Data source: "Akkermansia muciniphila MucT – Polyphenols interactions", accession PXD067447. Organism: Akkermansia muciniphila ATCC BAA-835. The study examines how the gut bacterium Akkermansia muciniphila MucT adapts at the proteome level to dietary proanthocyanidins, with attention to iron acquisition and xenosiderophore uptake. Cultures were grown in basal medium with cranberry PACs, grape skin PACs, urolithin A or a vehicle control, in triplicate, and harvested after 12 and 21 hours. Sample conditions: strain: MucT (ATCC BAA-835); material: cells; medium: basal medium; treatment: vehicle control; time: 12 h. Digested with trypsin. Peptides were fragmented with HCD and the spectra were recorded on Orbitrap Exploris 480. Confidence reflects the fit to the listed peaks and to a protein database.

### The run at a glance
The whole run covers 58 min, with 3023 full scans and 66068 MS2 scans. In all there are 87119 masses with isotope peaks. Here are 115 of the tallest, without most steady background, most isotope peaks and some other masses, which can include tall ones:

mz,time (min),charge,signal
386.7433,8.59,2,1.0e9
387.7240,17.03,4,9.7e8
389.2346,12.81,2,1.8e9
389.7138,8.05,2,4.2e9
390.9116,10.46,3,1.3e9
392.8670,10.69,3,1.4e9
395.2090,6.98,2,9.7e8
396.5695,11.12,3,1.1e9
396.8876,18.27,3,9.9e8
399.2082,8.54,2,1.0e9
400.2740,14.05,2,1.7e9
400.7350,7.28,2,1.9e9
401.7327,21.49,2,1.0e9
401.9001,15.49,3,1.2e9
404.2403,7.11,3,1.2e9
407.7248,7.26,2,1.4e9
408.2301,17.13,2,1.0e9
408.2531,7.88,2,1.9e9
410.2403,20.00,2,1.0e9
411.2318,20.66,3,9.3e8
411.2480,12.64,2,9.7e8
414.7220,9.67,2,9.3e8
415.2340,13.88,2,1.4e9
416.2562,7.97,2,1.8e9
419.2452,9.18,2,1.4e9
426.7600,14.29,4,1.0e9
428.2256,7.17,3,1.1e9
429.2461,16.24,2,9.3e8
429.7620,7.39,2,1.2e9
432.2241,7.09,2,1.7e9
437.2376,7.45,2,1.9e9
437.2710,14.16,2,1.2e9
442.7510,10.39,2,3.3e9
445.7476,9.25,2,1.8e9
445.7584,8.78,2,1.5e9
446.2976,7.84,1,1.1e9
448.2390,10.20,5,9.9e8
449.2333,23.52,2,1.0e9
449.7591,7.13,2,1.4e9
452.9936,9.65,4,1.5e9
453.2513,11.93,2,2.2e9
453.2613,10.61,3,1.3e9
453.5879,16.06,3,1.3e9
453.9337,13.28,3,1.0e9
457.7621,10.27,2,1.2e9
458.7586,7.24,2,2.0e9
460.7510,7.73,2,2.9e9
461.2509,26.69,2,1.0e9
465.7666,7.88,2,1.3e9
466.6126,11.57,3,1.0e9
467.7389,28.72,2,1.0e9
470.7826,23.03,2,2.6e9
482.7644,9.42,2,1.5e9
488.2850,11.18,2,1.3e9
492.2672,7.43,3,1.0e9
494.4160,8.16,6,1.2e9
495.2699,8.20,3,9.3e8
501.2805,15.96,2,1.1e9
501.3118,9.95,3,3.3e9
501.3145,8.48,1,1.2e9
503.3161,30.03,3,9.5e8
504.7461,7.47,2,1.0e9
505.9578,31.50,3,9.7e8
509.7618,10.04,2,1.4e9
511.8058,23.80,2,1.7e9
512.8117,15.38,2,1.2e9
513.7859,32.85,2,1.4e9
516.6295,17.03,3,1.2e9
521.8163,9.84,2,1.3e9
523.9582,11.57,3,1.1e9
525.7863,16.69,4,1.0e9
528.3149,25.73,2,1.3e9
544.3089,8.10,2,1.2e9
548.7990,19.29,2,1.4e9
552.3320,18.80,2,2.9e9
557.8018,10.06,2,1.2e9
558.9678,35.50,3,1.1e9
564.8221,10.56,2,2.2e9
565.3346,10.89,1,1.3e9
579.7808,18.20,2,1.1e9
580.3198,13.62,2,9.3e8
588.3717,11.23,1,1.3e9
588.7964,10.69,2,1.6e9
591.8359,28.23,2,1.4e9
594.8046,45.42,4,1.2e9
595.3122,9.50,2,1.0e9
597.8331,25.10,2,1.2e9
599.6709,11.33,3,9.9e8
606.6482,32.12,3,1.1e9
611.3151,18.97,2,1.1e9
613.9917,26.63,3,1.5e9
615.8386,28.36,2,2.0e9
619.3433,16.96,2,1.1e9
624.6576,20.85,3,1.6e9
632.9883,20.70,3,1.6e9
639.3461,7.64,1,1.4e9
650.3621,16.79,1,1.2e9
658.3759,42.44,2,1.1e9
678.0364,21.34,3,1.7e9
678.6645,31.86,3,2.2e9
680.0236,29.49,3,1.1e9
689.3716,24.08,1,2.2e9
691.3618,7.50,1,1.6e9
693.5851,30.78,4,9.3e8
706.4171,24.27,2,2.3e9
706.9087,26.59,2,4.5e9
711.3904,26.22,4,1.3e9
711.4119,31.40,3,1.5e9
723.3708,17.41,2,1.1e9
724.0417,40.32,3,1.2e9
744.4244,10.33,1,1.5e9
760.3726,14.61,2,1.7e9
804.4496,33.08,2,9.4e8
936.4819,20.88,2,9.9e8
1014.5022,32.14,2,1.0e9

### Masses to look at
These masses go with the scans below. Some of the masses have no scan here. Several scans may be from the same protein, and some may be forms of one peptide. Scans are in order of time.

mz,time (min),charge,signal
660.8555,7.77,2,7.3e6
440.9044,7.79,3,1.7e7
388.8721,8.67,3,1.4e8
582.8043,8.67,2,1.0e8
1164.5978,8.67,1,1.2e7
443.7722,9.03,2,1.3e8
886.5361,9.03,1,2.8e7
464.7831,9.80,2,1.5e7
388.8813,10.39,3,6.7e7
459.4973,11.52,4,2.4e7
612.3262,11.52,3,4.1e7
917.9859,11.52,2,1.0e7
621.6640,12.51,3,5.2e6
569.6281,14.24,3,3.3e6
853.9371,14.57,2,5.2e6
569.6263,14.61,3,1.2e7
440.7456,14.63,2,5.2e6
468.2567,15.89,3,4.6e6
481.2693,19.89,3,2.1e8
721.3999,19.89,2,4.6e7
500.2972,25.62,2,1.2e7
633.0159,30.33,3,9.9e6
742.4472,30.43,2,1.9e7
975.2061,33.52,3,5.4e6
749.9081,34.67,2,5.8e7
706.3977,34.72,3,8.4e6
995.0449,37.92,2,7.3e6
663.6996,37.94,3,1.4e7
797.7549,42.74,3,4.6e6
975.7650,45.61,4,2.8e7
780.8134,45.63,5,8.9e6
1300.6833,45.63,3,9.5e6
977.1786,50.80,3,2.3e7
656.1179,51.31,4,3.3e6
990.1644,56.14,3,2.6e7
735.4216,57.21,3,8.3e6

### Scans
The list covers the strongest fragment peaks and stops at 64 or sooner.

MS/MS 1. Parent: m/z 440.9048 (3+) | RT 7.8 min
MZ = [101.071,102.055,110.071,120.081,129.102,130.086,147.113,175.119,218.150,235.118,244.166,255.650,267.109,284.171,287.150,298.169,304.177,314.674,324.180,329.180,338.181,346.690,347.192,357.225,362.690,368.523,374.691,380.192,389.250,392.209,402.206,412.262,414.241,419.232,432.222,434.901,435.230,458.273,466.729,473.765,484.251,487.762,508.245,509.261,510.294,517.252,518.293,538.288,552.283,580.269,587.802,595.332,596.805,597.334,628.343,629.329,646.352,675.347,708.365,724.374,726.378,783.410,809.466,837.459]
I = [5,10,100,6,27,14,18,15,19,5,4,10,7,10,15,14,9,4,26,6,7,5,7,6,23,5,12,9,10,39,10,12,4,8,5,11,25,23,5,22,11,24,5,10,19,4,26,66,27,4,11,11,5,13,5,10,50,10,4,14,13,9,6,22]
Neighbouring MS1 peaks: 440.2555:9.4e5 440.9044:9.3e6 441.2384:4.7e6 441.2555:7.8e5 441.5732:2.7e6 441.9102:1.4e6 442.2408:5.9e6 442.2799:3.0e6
Call: RSITHELHEAK, probability 99%
Peaks accounted for: [(102.055, "imm(E)"), (110.071, "imm(H)"), (129.102, "y1-H2O"), (130.086, "y1-NH3"), (147.113, "y1"), (218.150, "y2"), (267.109, "int. HE"), (298.169, "b5++"), (329.180, "y3-H2O"), (347.192, "y3"), (357.225, "b3"), (362.690, "b6++"), (380.192, "int. HEL"), (419.232, "b7++"), (432.222, "y7++"), (434.901, "prec-H2O+++"), (435.230, "prec-NH3+++"), (458.273, "b4"), (484.251, "y4"), (487.762, "b8++"), (517.252, "int. HELH"), (552.283, "b9++"), (587.802, "b10++"), (595.332, "b5"), (597.334, "y5"), (708.365, "y6-H2O"), (724.374, "b6"), (726.378, "y6"), (809.466, "a7"), (837.459, "b7")]

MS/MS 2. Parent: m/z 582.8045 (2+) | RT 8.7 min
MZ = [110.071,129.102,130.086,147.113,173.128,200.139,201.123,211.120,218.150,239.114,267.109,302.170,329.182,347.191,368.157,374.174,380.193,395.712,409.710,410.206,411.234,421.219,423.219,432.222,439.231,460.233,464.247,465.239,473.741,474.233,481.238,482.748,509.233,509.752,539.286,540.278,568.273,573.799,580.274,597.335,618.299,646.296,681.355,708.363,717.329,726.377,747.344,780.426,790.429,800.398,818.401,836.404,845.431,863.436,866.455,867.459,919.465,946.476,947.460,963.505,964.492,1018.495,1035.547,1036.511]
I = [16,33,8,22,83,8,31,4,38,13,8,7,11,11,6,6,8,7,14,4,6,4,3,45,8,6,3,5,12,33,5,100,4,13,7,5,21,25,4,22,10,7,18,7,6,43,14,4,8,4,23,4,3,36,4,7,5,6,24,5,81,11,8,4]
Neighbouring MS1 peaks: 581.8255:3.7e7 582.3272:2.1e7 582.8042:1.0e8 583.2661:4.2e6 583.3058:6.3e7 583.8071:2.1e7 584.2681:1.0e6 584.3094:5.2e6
Compared with scan 1, the neutral mass is about 156.10 Da lighter. Recurring here: scan 1's y1, y2, y3, y5, y6 and y7++. Shifted by that mass: that scan's b3 to 201.123 (b2 here), b4 to 302.170 (b3 here), b5 to 439.231 (b4 here), b6 to 568.273 (b5 here), b7 to 681.355 (b6 here).
Call: SITHELHEAK, probability 99%
Peaks accounted for: [(110.071, "imm(H)"), (129.102, "y1-H2O"), (130.086, "y1-NH3"), (147.113, "y1"), (173.128, "a2"), (200.139, "y2-H2O"), (201.123, "b2"), (211.120, "int. TH-CO"), (218.150, "y2"), (239.114, "int. TH"), (267.109, "int. HE"), (302.170, "b3"), (329.182, "y3-H2O"), (347.191, "y3"), (368.157, "int. THE"), (380.193, "int. HEL"), (409.710, "b7++"), (411.234, "a4"), (421.219, "b4-H2O"), (423.219, "y7-H2O++"), (432.222, "y7++"), (439.231, "b4"), (473.741, "y8-H2O++"), (474.233, "b8++"), (481.238, "int. ITHE"), (482.748, "y8++"), (509.233, "int. ELHE"), (509.752, "b9++"), (539.286, "y9++"), (540.278, "a5"), (568.273, "b5"), (573.799, "prec-H2O++"), (597.335, "y5"), (681.355, "b6"), (708.363, "y6-H2O"), (726.377, "y6"), (800.398, "b7-H2O"), (845.431, "y7-H2O"), (863.436, "y7"), (919.465, "a8"), (946.476, "y8-H2O"), (947.460, "b8"), (964.492, "y8"), (1018.495, "b9")]

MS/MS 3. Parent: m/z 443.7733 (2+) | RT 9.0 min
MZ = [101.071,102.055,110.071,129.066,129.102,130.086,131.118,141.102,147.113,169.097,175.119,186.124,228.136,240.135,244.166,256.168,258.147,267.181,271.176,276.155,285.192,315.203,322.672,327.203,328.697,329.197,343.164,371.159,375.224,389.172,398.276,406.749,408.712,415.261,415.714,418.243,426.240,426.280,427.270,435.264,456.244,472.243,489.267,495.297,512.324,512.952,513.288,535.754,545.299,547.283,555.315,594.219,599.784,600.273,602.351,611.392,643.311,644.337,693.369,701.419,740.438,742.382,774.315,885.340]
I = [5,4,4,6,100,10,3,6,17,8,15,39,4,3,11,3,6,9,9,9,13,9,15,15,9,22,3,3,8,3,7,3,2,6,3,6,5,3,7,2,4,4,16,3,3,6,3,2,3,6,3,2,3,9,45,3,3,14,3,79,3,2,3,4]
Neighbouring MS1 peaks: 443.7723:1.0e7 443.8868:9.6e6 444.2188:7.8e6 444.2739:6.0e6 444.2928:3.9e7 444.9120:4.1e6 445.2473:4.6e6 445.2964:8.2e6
Call: GKVLNVEK, probability 99%
Peaks accounted for: [(102.055, "imm(E)"), (129.102, "y1-H2O"), (130.086, "y1-NH3"), (147.113, "y1"), (169.097, "b2-NH3"), (186.124, "b2"), (228.136, "int. LN"), (258.147, "y2-H2O"), (267.181, "b3-H2O"), (276.155, "y2"), (285.192, "b3"), (327.203, "int. VLN"), (343.164, "int. NVE"), (375.224, "y3"), (398.276, "b4"), (406.749, "y7-NH3++"), (415.261, "y7++"), (456.244, "int. LNVE"), (472.243, "y4-NH3"), (489.267, "y4"), (495.297, "b5-NH3"), (512.324, "b5"), (602.351, "y5"), (611.392, "b6"), (701.419, "y6")]

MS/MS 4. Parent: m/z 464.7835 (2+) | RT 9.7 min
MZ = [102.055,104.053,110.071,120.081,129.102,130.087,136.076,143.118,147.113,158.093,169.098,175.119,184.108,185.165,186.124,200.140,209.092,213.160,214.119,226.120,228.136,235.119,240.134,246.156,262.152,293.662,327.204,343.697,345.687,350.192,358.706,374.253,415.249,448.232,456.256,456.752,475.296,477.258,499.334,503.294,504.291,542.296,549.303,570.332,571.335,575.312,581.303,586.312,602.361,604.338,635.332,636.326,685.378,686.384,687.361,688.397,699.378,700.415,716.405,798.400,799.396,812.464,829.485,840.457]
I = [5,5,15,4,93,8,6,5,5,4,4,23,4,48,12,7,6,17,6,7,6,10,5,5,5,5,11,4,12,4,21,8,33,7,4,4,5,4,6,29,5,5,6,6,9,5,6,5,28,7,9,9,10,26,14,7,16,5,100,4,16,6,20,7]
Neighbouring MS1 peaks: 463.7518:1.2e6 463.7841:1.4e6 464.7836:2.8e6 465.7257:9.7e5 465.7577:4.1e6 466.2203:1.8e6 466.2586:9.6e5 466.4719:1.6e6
Call: VLNVEKAR, probability 99%
Peaks accounted for: [(102.055, "imm(E)"), (158.093, "y1-NH3"), (175.119, "y1"), (185.165, "a2"), (186.124, "int. NV-CO"), (200.140, "int. KA"), (213.160, "b2"), (214.119, "int. NV"), (228.136, "int. LN"), (246.156, "y2"), (327.204, "b3"), (350.192, "y6-NH3++"), (358.706, "y6++"), (374.253, "y3"), (415.249, "y7++"), (503.294, "y4"), (602.361, "y5"), (699.378, "y6-NH3"), (716.405, "y6"), (812.464, "y7-NH3"), (829.485, "y7")]

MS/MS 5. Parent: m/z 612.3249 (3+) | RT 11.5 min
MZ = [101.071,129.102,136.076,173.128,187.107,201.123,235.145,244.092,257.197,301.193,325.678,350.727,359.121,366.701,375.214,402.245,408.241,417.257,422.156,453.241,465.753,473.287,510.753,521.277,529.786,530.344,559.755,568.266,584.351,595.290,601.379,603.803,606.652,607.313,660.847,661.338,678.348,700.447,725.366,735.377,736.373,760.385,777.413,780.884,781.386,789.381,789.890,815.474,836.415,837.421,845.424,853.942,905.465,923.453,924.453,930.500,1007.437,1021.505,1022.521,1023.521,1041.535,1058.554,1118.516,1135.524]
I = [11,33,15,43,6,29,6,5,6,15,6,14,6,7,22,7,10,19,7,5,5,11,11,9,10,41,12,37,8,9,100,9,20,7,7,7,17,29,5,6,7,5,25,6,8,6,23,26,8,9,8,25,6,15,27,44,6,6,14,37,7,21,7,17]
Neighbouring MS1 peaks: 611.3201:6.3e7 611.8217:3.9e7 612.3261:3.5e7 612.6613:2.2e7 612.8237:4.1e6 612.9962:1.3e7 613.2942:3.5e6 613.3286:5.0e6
Call: KKEEYVQDDVALNRK, probability 90%
Peaks accounted for: [(101.071, "imm(Q)"), (129.102, "b2++"), (136.076, "imm(Y)"), (244.092, "int. QD"), (257.197, "b2"), (301.193, "y5++"), (350.727, "y6++"), (359.121, "int. QDD"), (408.241, "y7++"), (417.257, "y3"), (422.156, "int. EEY"), (453.241, "b7++"), (465.753, "y8++"), (510.753, "b8++"), (529.786, "y9++"), (530.344, "y4"), (559.755, "b9-NH3++"), (568.266, "b9++"), (584.351, "y5-NH3"), (601.379, "y5"), (606.652, "prec-NH3+++"), (660.847, "y11++"), (678.348, "b5"), (700.447, "y6"), (725.366, "y12++"), (760.385, "b6-NH3"), (777.413, "b6"), (780.884, "y13-H2O++"), (781.386, "y13-NH3++"), (789.890, "y13++"), (815.474, "y7"), (836.415, "b14-NH3++"), (845.424, "y14-NH3++"), (853.942, "y14++"), (905.465, "b7"), (930.500, "y8"), (1041.535, "y9-NH3"), (1058.554, "y9"), (1135.524, "b9")]

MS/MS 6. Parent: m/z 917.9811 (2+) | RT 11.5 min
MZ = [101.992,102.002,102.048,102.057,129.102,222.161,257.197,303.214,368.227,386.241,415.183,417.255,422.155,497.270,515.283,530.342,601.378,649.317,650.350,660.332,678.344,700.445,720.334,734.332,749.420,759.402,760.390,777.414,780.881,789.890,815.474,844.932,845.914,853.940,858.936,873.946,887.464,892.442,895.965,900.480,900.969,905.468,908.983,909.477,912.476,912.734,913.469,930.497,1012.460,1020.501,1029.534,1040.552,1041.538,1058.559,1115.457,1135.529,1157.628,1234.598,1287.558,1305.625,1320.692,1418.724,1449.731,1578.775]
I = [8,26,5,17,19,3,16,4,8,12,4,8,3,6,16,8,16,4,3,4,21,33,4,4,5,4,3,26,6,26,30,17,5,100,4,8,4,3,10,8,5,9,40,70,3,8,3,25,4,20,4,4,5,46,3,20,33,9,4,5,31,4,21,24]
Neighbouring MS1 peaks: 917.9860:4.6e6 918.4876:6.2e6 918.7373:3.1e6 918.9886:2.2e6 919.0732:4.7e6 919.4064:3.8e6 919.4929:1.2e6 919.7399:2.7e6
The same neutral mass as scan 5, in a different charge state and at about the same time. Shared peaks include scan 5's y4, y5, y6, y7, y8, y9, y13++ and y14++.
Call: KKEEYVQDDVALNRK, probability 90%
Peaks accounted for: [(129.102, "y1-H2O"), (257.197, "b2"), (303.214, "y2"), (368.227, "b3-H2O"), (386.241, "b3"), (417.255, "y3"), (422.155, "int. EEY"), (497.270, "b4-H2O"), (515.283, "b4"), (530.342, "y4"), (601.378, "y5"), (650.350, "a5"), (660.332, "b5-H2O"), (678.344, "b5"), (700.445, "y6"), (749.420, "a6"), (759.402, "b6-H2O"), (760.390, "b6-NH3"), (777.414, "b6"), (780.881, "y13-H2O++"), (789.890, "y13++"), (815.474, "y7"), (844.932, "b14++"), (853.940, "y14++"), (887.464, "b7-H2O"), (905.468, "b7"), (908.983, "prec-H2O++"), (909.477, "prec-NH3++"), (913.469, "y8-NH3"), (930.497, "y8"), (1020.501, "b8"), (1040.552, "y9-H2O"), (1041.538, "y9-NH3"), (1058.559, "y9"), (1135.529, "b9"), (1157.628, "y10"), (1234.598, "b10"), (1305.625, "b11"), (1320.692, "y11"), (1418.724, "b12"), (1449.731, "y12"), (1578.775, "y13")]

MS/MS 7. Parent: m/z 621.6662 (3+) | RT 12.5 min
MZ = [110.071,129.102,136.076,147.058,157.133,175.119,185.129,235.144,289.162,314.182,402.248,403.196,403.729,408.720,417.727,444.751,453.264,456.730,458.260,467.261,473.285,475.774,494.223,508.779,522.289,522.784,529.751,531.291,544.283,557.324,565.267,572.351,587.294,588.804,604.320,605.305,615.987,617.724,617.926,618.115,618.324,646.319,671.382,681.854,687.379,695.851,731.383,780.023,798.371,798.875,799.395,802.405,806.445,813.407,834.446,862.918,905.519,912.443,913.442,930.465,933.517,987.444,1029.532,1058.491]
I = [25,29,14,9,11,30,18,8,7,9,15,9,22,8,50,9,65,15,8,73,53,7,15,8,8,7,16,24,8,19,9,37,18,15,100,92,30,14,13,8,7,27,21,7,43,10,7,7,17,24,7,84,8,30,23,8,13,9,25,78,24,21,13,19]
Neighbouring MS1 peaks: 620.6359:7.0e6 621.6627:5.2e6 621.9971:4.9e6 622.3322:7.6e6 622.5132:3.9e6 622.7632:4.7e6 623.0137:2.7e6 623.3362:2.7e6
Call: RKKEEYVQDDVALNR, probability 99%
Peaks accounted for: [(136.076, "imm(Y)"), (157.133, "int. AL-CO"), (175.119, "y1"), (185.129, "int. AL"), (289.162, "y2"), (402.248, "y3"), (408.720, "b6-H2O++"), (417.727, "b6++"), (456.730, "y8-H2O++"), (458.260, "b7-H2O++"), (467.261, "b7++"), (473.285, "y4"), (522.289, "b8-H2O++"), (531.291, "b8++"), (572.351, "y5"), (588.804, "b9++"), (615.987, "prec-NH3+++"), (646.319, "b10++"), (671.382, "b5"), (687.379, "y6"), (695.851, "b11++"), (802.405, "y7"), (834.446, "b6"), (905.519, "a7"), (913.442, "y8-NH3"), (930.465, "y8"), (933.517, "b7"), (1029.532, "y9")]

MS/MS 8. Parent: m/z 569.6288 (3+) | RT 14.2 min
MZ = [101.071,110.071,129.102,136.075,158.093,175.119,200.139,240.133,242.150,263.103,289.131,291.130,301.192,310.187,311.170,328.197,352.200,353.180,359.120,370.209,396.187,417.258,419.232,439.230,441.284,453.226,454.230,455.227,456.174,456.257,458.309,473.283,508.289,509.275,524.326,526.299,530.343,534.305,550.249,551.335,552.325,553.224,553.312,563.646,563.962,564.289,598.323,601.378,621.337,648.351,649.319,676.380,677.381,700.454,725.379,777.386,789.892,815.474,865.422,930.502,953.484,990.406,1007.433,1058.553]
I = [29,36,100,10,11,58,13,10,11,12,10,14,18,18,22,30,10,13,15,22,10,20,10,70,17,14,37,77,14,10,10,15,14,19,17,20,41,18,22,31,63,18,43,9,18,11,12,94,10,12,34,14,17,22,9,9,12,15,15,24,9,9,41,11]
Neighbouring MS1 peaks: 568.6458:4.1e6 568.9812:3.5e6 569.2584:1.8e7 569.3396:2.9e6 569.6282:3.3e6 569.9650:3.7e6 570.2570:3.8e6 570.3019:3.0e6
Compared with scan 6, this peptide measures about 128.08 Da lighter. The peaks in common include scan 6's y3, y4, y5, y6, y7, y8, y9 and y13++. Shifted by that mass: that scan's b5 to 550.249 (b4 here), b6 to 649.319 (b5 here), b7 to 777.386 (b6 here), b9 to 1007.433 (b8 here).
Call: KEEYVQDDVALNRK, probability 99%
Peaks accounted for: [(101.071, "imm(Q)"), (129.102, "y1-H2O"), (136.075, "imm(Y)"), (240.133, "b2-H2O"), (301.192, "y5++"), (359.120, "int. QDD"), (417.258, "y3"), (530.343, "y4"), (550.249, "b4"), (563.962, "prec-NH3+++"), (601.378, "y5"), (649.319, "b5"), (700.454, "y6"), (725.379, "y12++"), (777.386, "b6"), (789.892, "y13++"), (815.474, "y7"), (930.502, "y8"), (990.406, "b8-NH3"), (1007.433, "b8"), (1058.553, "y9")]

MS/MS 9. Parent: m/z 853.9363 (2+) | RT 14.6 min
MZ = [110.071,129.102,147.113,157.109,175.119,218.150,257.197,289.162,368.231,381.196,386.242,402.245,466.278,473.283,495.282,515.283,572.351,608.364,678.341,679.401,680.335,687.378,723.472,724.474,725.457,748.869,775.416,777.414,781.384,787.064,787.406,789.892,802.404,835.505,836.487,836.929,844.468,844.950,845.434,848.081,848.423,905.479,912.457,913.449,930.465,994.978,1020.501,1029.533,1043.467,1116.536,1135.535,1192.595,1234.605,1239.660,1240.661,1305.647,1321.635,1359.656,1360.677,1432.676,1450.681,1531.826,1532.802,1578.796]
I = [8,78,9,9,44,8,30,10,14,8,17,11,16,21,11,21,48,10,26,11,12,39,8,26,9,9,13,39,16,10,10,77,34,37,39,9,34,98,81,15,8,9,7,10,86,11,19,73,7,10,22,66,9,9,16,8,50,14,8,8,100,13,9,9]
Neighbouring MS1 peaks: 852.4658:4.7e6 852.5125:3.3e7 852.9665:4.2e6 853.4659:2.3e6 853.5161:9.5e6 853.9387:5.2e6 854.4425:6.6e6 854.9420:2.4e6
Relative to scan 6, the neutral mass is about 128.09 Da lighter. Recurring here: scan 6's b3, b4, b5, b6, b7, b8, b9 and b10. Moved by the same mass: that scan's y2 to 175.119 (y1 here), y3 to 289.162 (y2 here), y4 to 402.245 (y3 here), y5 to 473.283 (y4 here), y6 to 572.351 (y5 here).
Call: KKEEYVQDDVALNR, probability 90%
Peaks accounted for: [(157.109, "y1-H2O"), (175.119, "y1"), (257.197, "b2"), (289.162, "y2"), (368.231, "b3-H2O"), (386.242, "b3"), (402.245, "y3"), (473.283, "y4"), (515.283, "b4"), (572.351, "y5"), (678.341, "b5"), (687.378, "y6"), (777.414, "b6"), (781.384, "y13-NH3++"), (789.892, "y13++"), (802.404, "y7"), (905.479, "b7"), (912.457, "y8-H2O"), (930.465, "y8"), (1020.501, "b8"), (1029.533, "y9"), (1135.535, "b9"), (1192.595, "y10"), (1234.605, "b10"), (1321.635, "y11"), (1432.676, "y12-H2O"), (1450.681, "y12")]

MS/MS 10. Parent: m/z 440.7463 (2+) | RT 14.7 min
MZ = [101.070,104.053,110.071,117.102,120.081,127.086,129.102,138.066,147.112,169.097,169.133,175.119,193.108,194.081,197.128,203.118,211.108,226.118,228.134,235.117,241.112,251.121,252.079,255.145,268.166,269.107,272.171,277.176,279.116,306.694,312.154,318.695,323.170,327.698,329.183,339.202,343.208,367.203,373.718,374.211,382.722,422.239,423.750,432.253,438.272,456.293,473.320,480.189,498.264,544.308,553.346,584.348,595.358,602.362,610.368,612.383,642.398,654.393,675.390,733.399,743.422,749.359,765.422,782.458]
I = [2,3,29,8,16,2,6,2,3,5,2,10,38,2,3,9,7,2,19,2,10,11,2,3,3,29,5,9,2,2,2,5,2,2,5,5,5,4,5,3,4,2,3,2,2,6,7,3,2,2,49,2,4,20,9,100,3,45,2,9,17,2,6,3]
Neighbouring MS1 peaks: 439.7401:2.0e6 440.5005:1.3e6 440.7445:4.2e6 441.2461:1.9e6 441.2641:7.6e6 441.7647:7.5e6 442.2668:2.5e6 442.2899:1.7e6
Call: HMPQLVR, probability 85% / other, probability 15%
Peaks accounted for: [(101.070, "imm(Q)"), (104.053, "imm(M)"), (110.071, "imm(H)"), (175.119, "y1"), (241.112, "a2"), (269.107, "b2"), (306.694, "y5++"), (339.202, "int. PQL"), (438.272, "int. PQLV"), (595.358, "y5-NH3"), (612.383, "y5"), (743.422, "y6")]
Looks chimeric with: VQTPLAPR, charge 2, m/z 441.26; its peaks: b2 228.134, y2 272.171, b3 329.183, y3 343.208, y4 456.293, y5 553.346, y6 654.393

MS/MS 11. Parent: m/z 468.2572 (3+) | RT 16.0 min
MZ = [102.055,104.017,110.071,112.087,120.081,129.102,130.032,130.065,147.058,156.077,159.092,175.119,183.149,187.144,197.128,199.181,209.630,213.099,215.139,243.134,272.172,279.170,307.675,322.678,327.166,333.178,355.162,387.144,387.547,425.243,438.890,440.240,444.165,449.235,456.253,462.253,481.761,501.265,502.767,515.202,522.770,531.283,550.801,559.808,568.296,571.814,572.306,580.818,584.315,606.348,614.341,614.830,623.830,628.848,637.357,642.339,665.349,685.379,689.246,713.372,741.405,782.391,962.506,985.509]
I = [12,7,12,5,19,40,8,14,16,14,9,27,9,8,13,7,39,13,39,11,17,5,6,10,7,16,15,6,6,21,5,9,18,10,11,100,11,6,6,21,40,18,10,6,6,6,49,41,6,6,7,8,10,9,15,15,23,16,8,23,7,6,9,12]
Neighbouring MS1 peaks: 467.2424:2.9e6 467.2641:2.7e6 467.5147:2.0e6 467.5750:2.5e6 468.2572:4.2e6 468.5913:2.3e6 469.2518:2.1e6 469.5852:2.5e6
Call: ELVFRNPESRR, probability 99%
Peaks accounted for: [(102.055, "a1"), (112.087, "imm(R-NH3)"), (120.081, "imm(F)"), (175.119, "y1"), (209.630, "y3++"), (215.139, "a2"), (243.134, "b2"), (322.678, "y5++"), (387.547, "y9+++"), (425.243, "y10+++"), (449.235, "y7-NH3++"), (462.253, "prec-H2O+++"), (522.770, "y8-NH3++"), (531.283, "y8++"), (571.814, "y9-H2O++"), (572.306, "y9-NH3++"), (580.818, "y9++"), (614.830, "b10++"), (628.848, "y10-NH3++"), (637.357, "y10++"), (741.405, "b6-H2O"), (985.509, "b8")]

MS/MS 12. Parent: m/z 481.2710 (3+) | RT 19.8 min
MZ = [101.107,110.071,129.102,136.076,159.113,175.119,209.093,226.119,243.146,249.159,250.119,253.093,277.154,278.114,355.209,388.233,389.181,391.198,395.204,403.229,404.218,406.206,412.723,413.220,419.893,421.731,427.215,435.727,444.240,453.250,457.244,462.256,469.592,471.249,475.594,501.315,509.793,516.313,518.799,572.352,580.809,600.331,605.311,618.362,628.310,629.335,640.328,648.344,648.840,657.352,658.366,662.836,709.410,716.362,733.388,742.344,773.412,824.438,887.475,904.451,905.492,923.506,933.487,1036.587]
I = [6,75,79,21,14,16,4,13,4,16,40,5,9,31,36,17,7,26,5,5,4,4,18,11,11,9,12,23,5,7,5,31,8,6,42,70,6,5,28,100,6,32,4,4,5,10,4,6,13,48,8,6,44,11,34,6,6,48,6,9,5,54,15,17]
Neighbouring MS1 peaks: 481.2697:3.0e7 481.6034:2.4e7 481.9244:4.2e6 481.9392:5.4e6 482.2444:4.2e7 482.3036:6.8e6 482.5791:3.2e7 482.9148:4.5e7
Call: KNYIVDHALNVR, probability 99%
Peaks accounted for: [(101.107, "a1"), (110.071, "imm(H)"), (136.076, "imm(Y)"), (175.119, "y1"), (226.119, "b2-NH3"), (243.146, "b2"), (249.159, "int. YI-CO"), (250.119, "int. NY-CO"), (253.093, "int. DH"), (277.154, "int. YI"), (278.114, "int. NY"), (355.209, "y6++"), (388.233, "y3"), (389.181, "b3-NH3"), (391.198, "int. NYI"), (406.206, "b3"), (412.723, "y7++"), (427.215, "b7-NH3++"), (435.727, "b7++"), (453.250, "y8-H2O++"), (462.256, "y8++"), (471.249, "b8++"), (475.594, "prec-NH3+++"), (501.315, "y4"), (509.793, "y9-H2O++"), (518.799, "y9++"), (572.352, "y5"), (600.331, "y10++"), (618.362, "b5"), (648.344, "y11-H2O++"), (648.840, "y11-NH3++"), (657.352, "y11++"), (709.410, "y6"), (716.362, "b6-NH3"), (733.388, "b6"), (824.438, "y7"), (905.492, "y8-H2O"), (923.506, "y8"), (1036.587, "y9")]

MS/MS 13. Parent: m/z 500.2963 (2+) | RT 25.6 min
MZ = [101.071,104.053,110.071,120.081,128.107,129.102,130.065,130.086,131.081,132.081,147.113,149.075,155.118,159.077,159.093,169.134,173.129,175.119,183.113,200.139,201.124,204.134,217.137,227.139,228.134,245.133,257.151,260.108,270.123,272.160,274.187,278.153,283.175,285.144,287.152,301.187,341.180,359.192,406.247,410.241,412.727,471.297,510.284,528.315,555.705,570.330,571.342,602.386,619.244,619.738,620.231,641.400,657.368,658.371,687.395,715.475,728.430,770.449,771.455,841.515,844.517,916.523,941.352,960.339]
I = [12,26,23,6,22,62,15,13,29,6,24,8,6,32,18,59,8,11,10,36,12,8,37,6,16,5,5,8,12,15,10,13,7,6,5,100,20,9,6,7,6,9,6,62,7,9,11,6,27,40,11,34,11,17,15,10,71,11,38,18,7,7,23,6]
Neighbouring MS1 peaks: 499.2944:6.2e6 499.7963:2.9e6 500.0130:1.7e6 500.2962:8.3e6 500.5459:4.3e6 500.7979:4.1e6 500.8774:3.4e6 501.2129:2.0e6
Call: SALSIGGLPGK, probability 99%
Peaks accounted for: [(129.102, "y1-H2O"), (130.086, "y1-NH3"), (131.081, "a2"), (147.113, "y1"), (159.077, "b2"), (204.134, "y2"), (228.134, "int. IGG"), (272.160, "b3"), (283.175, "y3-H2O"), (301.187, "y3"), (341.180, "b4-H2O"), (359.192, "b4"), (471.297, "y5"), (528.315, "y6"), (641.400, "y7"), (728.430, "y8"), (841.515, "y9")]

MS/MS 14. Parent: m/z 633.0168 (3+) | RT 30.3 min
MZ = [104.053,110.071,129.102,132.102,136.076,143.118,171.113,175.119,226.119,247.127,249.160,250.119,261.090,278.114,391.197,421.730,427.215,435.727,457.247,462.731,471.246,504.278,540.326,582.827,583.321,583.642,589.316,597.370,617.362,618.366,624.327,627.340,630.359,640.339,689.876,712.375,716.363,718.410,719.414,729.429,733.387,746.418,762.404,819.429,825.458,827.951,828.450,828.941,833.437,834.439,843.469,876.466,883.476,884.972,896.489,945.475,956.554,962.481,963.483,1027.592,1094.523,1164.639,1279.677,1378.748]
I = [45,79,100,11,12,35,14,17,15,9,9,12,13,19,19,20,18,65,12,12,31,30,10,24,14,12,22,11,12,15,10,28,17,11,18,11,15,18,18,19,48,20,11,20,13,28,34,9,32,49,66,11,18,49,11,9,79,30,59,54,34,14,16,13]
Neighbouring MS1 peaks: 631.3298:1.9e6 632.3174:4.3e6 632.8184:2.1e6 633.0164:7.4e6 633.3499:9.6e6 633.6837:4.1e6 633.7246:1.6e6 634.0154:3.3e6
Compared with scan 12, this peptide measures about 455.24 Da heavier. Recurring here: that scan's b5, b6, b7++ and b8++. Shifted by that mass, divided by the ion's charge: scan 12's y1 to 630.359 (y5 here), y3 to 843.469 (y7 here), y4 to 956.554 (y8 here), y5 to 1027.592 (y9 here), y6++ to 582.827 (y10++ here).
Call: KNYIVDHALNVRNLDI, probability 99%
Peaks accounted for: [(110.071, "imm(H)"), (132.102, "y1"), (136.076, "imm(Y)"), (226.119, "b2-NH3"), (247.127, "y2"), (250.119, "int. NY-CO"), (278.114, "int. NY"), (391.197, "int. NYI"), (427.215, "b7-NH3++"), (435.727, "b7++"), (462.731, "b8-NH3++"), (471.246, "b8++"), (582.827, "y10++"), (618.366, "b5"), (627.340, "prec-NH3+++"), (630.359, "y5"), (640.339, "y11++"), (689.876, "y12++"), (716.363, "b6-NH3"), (729.429, "y6"), (733.387, "b6"), (746.418, "y13++"), (819.429, "y14-NH3++"), (825.458, "y7-H2O"), (827.951, "y14++"), (828.450, "y14++ 13C"), (843.469, "y7"), (876.466, "y15-NH3++"), (883.476, "b15++"), (884.972, "y15++"), (956.554, "y8"), (1027.592, "y9"), (1279.677, "y11"), (1378.748, "y12")]
Looks chimeric with: GLMEDTISLER, charge 2, m/z 632.32; its peaks: b2 171.113, y1 175.119, y4 504.278, y5 617.362, y6 718.410, y7 833.437, y8 962.481

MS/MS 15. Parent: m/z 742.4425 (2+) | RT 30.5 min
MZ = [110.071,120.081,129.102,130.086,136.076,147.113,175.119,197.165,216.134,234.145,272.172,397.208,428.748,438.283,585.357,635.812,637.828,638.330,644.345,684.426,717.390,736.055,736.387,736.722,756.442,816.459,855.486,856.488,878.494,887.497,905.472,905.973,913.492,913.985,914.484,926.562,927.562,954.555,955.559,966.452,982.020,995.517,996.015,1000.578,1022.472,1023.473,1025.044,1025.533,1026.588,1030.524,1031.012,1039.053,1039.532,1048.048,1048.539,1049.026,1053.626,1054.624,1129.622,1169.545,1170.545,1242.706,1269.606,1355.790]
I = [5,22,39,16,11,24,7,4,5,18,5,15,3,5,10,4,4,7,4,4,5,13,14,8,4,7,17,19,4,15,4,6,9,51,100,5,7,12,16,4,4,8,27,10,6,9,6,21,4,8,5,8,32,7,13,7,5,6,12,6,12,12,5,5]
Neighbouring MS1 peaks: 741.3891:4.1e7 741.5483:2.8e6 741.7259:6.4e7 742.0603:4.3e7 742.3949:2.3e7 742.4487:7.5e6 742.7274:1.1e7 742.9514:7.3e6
Call: KLIELAVNDVTLR, probability 90%
Peaks accounted for: [(175.119, "y1"), (717.390, "y6"), (816.459, "y7"), (887.497, "y8"), (1000.578, "y9"), (1129.622, "y10"), (1242.706, "y11"), (1355.790, "y12")]
Looks chimeric with: RAPIFVGGGVVFGPRPCDYSK, charge 3, m/z 741.39; its peaks: y1 147.113, y2 234.145, y3 397.208, b4 438.283, b9 855.486, b10 954.555, y9 1022.472, b11 1053.626, y10 1169.545

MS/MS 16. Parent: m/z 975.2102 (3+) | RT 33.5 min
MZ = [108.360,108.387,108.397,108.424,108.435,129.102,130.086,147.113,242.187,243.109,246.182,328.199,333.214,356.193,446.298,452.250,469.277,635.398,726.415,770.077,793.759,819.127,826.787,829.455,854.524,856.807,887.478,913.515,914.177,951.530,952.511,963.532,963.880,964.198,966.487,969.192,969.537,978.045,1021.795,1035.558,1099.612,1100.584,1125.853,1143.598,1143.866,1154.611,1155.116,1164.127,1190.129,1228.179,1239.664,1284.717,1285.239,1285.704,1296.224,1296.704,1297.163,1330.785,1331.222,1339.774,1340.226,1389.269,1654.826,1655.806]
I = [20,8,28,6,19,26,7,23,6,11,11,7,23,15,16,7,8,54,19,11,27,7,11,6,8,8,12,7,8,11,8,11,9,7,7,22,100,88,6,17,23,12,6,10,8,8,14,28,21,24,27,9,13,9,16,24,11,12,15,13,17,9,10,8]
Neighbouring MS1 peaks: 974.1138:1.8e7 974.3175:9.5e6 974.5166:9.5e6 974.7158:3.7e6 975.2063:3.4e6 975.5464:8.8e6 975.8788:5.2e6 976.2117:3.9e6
Call: ANGLLKEKDPSLSGEDVREGLVAVISVK, probability 99%
Peaks accounted for: [(129.102, "y1-H2O"), (130.086, "y1-NH3"), (147.113, "y1"), (242.187, "int. LK"), (243.109, "b3"), (246.182, "y2"), (328.199, "a4"), (333.214, "y3"), (356.193, "b4"), (446.298, "y4"), (452.250, "b5-NH3"), (469.277, "b5"), (635.398, "y12++"), (726.415, "b7"), (829.455, "y16++"), (913.515, "y26+++"), (951.530, "b9-H2O"), (952.511, "b9-NH3"), (969.537, "b9"), (978.045, "y19++"), (1035.558, "y20++"), (1099.612, "y21++"), (1154.611, "b22++"), (1155.116, "y22-H2O++"), (1164.127, "y22++"), (1190.129, "b23++"), (1228.179, "y23++"), (1239.664, "b24++"), (1284.717, "y24++"), (1389.269, "b27++"), (1654.826, "b16")]

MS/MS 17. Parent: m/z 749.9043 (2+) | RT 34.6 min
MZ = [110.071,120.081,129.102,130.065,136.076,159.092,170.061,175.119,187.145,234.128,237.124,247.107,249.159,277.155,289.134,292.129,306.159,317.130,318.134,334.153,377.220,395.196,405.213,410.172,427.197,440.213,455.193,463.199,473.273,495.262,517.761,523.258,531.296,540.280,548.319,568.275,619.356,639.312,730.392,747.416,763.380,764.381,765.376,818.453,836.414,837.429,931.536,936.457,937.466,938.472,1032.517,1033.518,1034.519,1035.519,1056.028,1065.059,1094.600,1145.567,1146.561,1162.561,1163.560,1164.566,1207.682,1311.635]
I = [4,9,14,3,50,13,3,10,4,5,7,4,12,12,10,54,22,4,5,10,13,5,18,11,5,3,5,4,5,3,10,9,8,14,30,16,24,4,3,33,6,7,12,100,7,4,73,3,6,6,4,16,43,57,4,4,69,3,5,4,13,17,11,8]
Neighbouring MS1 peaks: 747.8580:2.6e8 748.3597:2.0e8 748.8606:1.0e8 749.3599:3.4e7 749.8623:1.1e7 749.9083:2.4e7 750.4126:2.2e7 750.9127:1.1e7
Call: AGYLYIAQAPLYR, probability 99%
Peaks accounted for: [(136.076, "imm(Y)"), (175.119, "y1"), (249.159, "int. YL-CO"), (277.155, "int. YL"), (292.129, "b3"), (377.220, "a4"), (405.213, "b4"), (531.296, "y4-NH3"), (540.280, "a5"), (548.319, "y4"), (568.275, "b5"), (619.356, "y5"), (730.392, "y6-NH3"), (747.416, "y6"), (818.453, "y7"), (931.536, "y8"), (1094.600, "y9"), (1207.682, "y10")]

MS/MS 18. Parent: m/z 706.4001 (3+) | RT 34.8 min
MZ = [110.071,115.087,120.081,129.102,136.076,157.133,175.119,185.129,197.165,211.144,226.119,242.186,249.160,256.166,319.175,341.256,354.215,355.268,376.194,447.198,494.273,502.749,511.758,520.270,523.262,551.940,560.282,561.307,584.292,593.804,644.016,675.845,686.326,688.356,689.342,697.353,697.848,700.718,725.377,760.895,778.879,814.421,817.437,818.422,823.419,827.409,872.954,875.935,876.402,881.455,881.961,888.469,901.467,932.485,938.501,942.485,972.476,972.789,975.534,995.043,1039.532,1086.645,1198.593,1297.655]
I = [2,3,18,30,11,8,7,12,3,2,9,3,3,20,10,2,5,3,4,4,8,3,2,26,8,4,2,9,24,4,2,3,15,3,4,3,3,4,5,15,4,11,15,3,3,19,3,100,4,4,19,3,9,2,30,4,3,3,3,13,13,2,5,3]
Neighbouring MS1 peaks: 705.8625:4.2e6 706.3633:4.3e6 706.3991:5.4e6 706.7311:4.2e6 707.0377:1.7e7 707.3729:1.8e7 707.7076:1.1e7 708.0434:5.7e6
Call: KLIELAVNDVTLRFADGSR, probability 99%
Peaks accounted for: [(120.081, "imm(F)"), (175.119, "y1"), (242.186, "b2"), (319.175, "y3"), (355.268, "b3"), (561.307, "y10++"), (675.845, "y12++"), (700.718, "prec-NH3+++"), (725.377, "y13++"), (760.895, "y14++"), (817.437, "y15++"), (872.954, "y16-H2O++"), (881.961, "y16++"), (938.501, "y17++"), (995.043, "y18++")]
Looks chimeric with: ALALPPGMAVCTLSQKAYER, charge 3, m/z 707.04; its peaks: b2 185.129, b3 256.166, y7 881.455, y10 1198.593, y11 1297.655

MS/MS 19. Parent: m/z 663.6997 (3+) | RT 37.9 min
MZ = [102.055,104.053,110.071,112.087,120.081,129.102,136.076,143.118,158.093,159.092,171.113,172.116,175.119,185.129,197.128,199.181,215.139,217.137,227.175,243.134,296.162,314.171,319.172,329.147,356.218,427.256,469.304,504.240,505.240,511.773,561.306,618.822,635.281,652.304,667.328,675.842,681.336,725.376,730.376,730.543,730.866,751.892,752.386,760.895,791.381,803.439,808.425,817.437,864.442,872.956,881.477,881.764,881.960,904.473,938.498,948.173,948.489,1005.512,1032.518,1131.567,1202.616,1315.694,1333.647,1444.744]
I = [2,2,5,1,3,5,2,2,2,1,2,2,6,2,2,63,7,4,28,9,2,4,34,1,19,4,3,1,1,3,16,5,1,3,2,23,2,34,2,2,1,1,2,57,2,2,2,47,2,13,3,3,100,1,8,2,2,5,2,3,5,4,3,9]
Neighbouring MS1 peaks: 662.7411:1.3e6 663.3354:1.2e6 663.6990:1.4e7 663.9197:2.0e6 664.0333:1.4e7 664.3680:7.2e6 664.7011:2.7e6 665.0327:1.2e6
Relative to scan 18, the neutral mass is about 128.10 Da lighter. The peaks in common include scan 18's y3, y10++, y12++, y13++, y14++, y15++, y16++ and y17++.
Call: LIELAVNDVTLRFADGSR, probability 99%
Peaks accounted for: [(102.055, "imm(E)"), (112.087, "imm(R-NH3)"), (120.081, "imm(F)"), (143.118, "int. AV-CO"), (158.093, "y1-NH3"), (171.113, "int. AV"), (175.119, "y1"), (185.129, "int. LA"), (197.128, "int. TL-H2O"), (199.181, "a2"), (215.139, "int. TL"), (227.175, "b2"), (243.134, "int. IE"), (296.162, "int. ELA-H2O"), (314.171, "int. ELA"), (319.172, "y3"), (329.147, "int. VND"), (356.218, "b3"), (427.256, "int. IELA"), (469.304, "b4"), (505.240, "y5"), (511.773, "y9++"), (561.306, "y10++"), (618.822, "y11++"), (635.281, "y6-NH3"), (652.304, "y6"), (667.328, "y12-NH3++"), (675.842, "y12++"), (725.376, "y13++"), (751.892, "y14-H2O++"), (752.386, "y14-NH3++"), (760.895, "y14++"), (791.381, "y7-NH3"), (808.425, "y15-H2O++"), (817.437, "y15++"), (872.956, "y16-H2O++"), (881.960, "y16++"), (938.498, "y17++"), (1005.512, "y9-NH3"), (1333.647, "y12-NH3")]

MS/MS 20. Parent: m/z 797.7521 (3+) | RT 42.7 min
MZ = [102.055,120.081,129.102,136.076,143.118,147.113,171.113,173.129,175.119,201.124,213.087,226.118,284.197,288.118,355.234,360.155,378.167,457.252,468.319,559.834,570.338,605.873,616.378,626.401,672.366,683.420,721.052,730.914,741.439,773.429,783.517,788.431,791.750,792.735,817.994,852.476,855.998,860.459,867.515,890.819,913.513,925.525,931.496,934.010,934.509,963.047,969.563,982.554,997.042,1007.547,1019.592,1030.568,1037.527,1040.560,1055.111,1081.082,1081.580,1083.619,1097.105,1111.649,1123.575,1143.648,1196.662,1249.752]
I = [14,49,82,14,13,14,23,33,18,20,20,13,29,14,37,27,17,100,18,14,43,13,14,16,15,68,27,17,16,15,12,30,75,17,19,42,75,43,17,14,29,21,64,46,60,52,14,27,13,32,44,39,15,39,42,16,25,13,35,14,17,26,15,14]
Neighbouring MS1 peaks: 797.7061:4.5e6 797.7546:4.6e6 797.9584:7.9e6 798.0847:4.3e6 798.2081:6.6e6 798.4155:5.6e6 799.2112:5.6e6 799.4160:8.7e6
Call: ETFFYKDGIVEFVRQLGTNK, probability 90%
Peaks accounted for: [(102.055, "a1"), (120.081, "imm(F)"), (129.102, "y1-H2O"), (136.076, "imm(Y)"), (147.113, "y1"), (213.087, "b2-H2O"), (360.155, "b3-H2O"), (378.167, "b3"), (721.052, "y18+++"), (730.914, "y13++"), (788.431, "y14++"), (791.750, "prec-H2O+++"), (852.476, "y15++"), (934.010, "y16++"), (934.509, "y16++ 13C"), (1007.547, "y17++"), (1081.082, "y18++"), (1081.580, "y18++ 13C")]
Looks chimeric with: KLSDILLGEKIPLDVVNEQTGEIIIPANR, charge 4, m/z 797.71; its peaks: y1 175.119, y4 457.252, y5 570.338, y6 683.420, b9 969.563, y10 1083.619

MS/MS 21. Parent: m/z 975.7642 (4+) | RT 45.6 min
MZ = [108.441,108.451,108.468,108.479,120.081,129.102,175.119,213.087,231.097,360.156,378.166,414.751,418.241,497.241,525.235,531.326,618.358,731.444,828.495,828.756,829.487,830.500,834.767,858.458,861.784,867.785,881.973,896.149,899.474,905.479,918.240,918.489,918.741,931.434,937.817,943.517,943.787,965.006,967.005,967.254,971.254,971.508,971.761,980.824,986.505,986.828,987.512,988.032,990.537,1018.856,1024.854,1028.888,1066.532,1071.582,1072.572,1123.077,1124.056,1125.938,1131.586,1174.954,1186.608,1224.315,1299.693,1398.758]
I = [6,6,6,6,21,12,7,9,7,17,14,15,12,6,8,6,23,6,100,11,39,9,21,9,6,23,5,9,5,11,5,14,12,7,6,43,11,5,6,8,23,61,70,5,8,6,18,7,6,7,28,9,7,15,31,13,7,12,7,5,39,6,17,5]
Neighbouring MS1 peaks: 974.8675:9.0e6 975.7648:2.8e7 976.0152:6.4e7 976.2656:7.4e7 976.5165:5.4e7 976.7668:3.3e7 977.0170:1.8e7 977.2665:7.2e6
Call: ETFFYKDGIVEFVRQLGTNKEVINEDPISISGVR, probability 99%
Peaks accounted for: [(120.081, "imm(F)"), (175.119, "y1"), (213.087, "b2-H2O"), (231.097, "b2"), (360.156, "b3-H2O"), (378.166, "b3"), (414.751, "y8++"), (418.241, "y4"), (497.241, "a4"), (525.235, "b4"), (531.326, "y5"), (618.358, "y6"), (731.444, "y7"), (828.495, "y8"), (834.767, "b21+++"), (867.785, "b22+++"), (905.479, "b23+++"), (918.240, "y32++++"), (918.489, "y32++++ 13C"), (918.741, "y32++++ 13C2"), (943.517, "y9"), (971.254, "prec-H2O++++"), (971.508, "prec-NH3++++"), (971.761, "prec-NH3++++ 13C"), (986.505, "b25+++"), (990.537, "y27+++"), (1024.854, "b26+++"), (1028.888, "y28+++"), (1071.582, "y29+++"), (1072.572, "y10"), (1123.077, "b19++"), (1125.938, "y30+++"), (1174.954, "y31+++"), (1186.608, "y11"), (1299.693, "y12"), (1398.758, "y13")]

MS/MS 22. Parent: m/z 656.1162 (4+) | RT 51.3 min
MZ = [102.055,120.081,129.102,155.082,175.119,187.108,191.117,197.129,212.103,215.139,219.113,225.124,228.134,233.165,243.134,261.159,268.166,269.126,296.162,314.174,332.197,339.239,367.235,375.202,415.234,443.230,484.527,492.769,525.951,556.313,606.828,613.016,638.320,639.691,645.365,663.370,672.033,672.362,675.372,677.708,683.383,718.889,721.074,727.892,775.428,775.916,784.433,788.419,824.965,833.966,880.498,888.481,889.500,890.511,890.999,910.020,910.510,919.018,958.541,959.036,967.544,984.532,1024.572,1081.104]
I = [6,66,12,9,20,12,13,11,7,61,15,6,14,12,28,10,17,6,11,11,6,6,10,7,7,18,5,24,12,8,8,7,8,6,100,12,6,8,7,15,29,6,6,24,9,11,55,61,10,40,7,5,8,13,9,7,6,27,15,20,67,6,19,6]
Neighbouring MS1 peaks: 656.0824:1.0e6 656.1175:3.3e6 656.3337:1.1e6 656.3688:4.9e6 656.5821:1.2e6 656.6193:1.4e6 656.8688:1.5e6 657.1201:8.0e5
Call: ELAFLNPGLVIELIDEREAPARR, probability 99%
Peaks accounted for: [(102.055, "a1"), (120.081, "imm(F)"), (155.082, "int. PG"), (175.119, "y1"), (191.117, "int. AF-CO"), (212.103, "int. NP"), (215.139, "a2"), (219.113, "int. AF"), (225.124, "b2-H2O"), (228.134, "int. LN"), (233.165, "int. FL-CO"), (243.134, "b2"), (261.159, "int. FL"), (268.166, "int. PGL"), (269.126, "int. NPG"), (296.162, "b3-H2O"), (314.174, "b3"), (332.197, "int. LAF"), (367.235, "int. PGLV"), (375.202, "int. FLN"), (443.230, "b4-H2O"), (492.769, "y8++"), (556.313, "y14+++"), (606.828, "y10++"), (613.016, "y16+++"), (645.365, "y17+++"), (663.370, "y11++"), (683.383, "y18+++"), (718.889, "y12-H2O++"), (721.074, "y19+++"), (727.892, "y12++"), (775.428, "y13-H2O++"), (775.916, "y13-NH3++"), (784.433, "y13++"), (824.965, "y14-H2O++"), (833.966, "y14++"), (890.511, "y15++"), (910.020, "y16-H2O++"), (910.510, "y16-NH3++"), (919.018, "y16++"), (958.541, "y17-H2O++"), (959.036, "y17-NH3++"), (967.544, "y17++"), (984.532, "y8"), (1024.572, "y18++"), (1081.104, "y19++")]

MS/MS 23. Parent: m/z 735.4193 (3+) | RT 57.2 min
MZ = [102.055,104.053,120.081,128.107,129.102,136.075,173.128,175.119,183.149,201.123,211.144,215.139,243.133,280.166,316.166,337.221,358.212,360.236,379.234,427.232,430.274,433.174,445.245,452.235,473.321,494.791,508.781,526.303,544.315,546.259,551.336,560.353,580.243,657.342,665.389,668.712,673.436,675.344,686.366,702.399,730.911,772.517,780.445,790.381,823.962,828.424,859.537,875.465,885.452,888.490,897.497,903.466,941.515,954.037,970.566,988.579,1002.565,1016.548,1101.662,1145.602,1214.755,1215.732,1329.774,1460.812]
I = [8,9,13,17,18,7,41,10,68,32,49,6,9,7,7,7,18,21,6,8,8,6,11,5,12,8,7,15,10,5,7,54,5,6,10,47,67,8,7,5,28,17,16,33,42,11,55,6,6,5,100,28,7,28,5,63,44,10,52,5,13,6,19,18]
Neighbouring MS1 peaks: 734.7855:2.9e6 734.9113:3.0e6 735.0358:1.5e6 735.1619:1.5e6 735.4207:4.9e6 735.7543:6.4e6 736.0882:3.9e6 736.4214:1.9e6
Call: VTPLFSVMDILESVISIGKR, probability 99%
Peaks accounted for: [(102.055, "imm(E)"), (104.053, "imm(M)"), (120.081, "imm(F)"), (173.128, "a2"), (175.119, "y1"), (183.149, "int. PL-CO"), (201.123, "b2"), (211.144, "int. PL"), (215.139, "int. LE-CO"), (243.133, "int. LE"), (280.166, "b3-H2O"), (337.221, "y6++"), (358.212, "int. PLF"), (360.236, "y3"), (430.274, "y8++"), (433.174, "int. SVMD"), (445.245, "int. PLFS"), (473.321, "y4"), (494.791, "y9++"), (544.315, "int. PLFSV"), (551.336, "y10++"), (560.353, "y5"), (665.389, "y12++"), (668.712, "y18+++"), (673.436, "y6"), (702.399, "y19+++"), (730.911, "y13++"), (780.445, "y14++"), (823.962, "y15++"), (859.537, "y8"), (875.465, "b8"), (888.490, "y16-H2O++"), (897.497, "y16++"), (954.037, "y17++"), (970.566, "y9-H2O"), (988.579, "y9"), (1002.565, "y18++"), (1101.662, "y10"), (1214.755, "y11"), (1329.774, "y12"), (1460.812, "y13")]

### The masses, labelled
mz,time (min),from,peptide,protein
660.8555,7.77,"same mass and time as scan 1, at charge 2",RSITHELHEAK,gyrB
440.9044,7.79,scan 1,RSITHELHEAK,gyrB
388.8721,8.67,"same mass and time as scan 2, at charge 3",SITHELHEAK,gyrB
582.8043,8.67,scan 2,SITHELHEAK,gyrB
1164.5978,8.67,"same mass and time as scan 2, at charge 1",SITHELHEAK,gyrB
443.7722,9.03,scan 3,GKVLNVEK,gyrB
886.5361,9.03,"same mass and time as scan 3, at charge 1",GKVLNVEK,gyrB
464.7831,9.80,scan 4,VLNVEKAR,gyrB
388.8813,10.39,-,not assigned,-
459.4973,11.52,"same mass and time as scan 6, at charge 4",KKEEYVQDDVALNRK,gyrB
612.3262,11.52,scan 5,KKEEYVQDDVALNRK,gyrB
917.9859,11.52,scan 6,KKEEYVQDDVALNRK,gyrB
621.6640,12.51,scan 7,RKKEEYVQDDVALNR,gyrB
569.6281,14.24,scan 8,KEEYVQDDVALNRK,gyrB
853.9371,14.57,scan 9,KKEEYVQDDVALNR,gyrB
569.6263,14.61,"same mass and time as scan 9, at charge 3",KKEEYVQDDVALNR,gyrB
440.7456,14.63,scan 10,HMPQLVR,gyrB
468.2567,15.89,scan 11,ELVFRNPESRR,rho
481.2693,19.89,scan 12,KNYIVDHALNVR,gyrB
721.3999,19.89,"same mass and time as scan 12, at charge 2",KNYIVDHALNVR,gyrB
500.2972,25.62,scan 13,SALSIGGLPGK,gyrB
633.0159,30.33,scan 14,KNYIVDHALNVRNLDI,gyrB
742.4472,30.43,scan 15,KLIELAVNDVTLR,gyrB
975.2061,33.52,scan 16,ANGLLKEKDPSLSGEDVREGLVAVISVK,gyrB
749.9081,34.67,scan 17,AGYLYIAQAPLYR,gyrB
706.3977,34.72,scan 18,KLIELAVNDVTLRFADGSR,gyrB
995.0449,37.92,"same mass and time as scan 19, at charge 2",LIELAVNDVTLRFADGSR,gyrB
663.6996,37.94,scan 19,LIELAVNDVTLRFADGSR,gyrB
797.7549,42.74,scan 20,ETFFYKDGIVEFVRQLGTNK,gyrB
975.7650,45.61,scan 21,ETFFYKDGIVEFVRQLGTNKEVINEDPISISGVR,gyrB
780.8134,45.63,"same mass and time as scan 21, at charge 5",ETFFYKDGIVEFVRQLGTNKEVINEDPISISGVR,gyrB
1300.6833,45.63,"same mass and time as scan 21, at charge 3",ETFFYKDGIVEFVRQLGTNKEVINEDPISISGVR,gyrB
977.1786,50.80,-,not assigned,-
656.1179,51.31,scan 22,ELAFLNPGLVIELIDEREAPARR,gyrB
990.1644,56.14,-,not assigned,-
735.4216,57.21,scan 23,VTPLFSVMDILESVISIGKR,gyrB

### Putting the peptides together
- Scans 1, 2, 3, 4, 5, 6, 7, 8, 9, 10, 12, 13, 14, 15, 16, 17, 18, 19, 20, 21, 22 and 23: 21 peptides of DNA gyrase subunit B (gyrB, B2URM5). These scans cover residues 210-266, 330-357, 426-436, 478-487, 551-570, 574-607, 710-720, 759-778 and 837-852 of its 852 residues.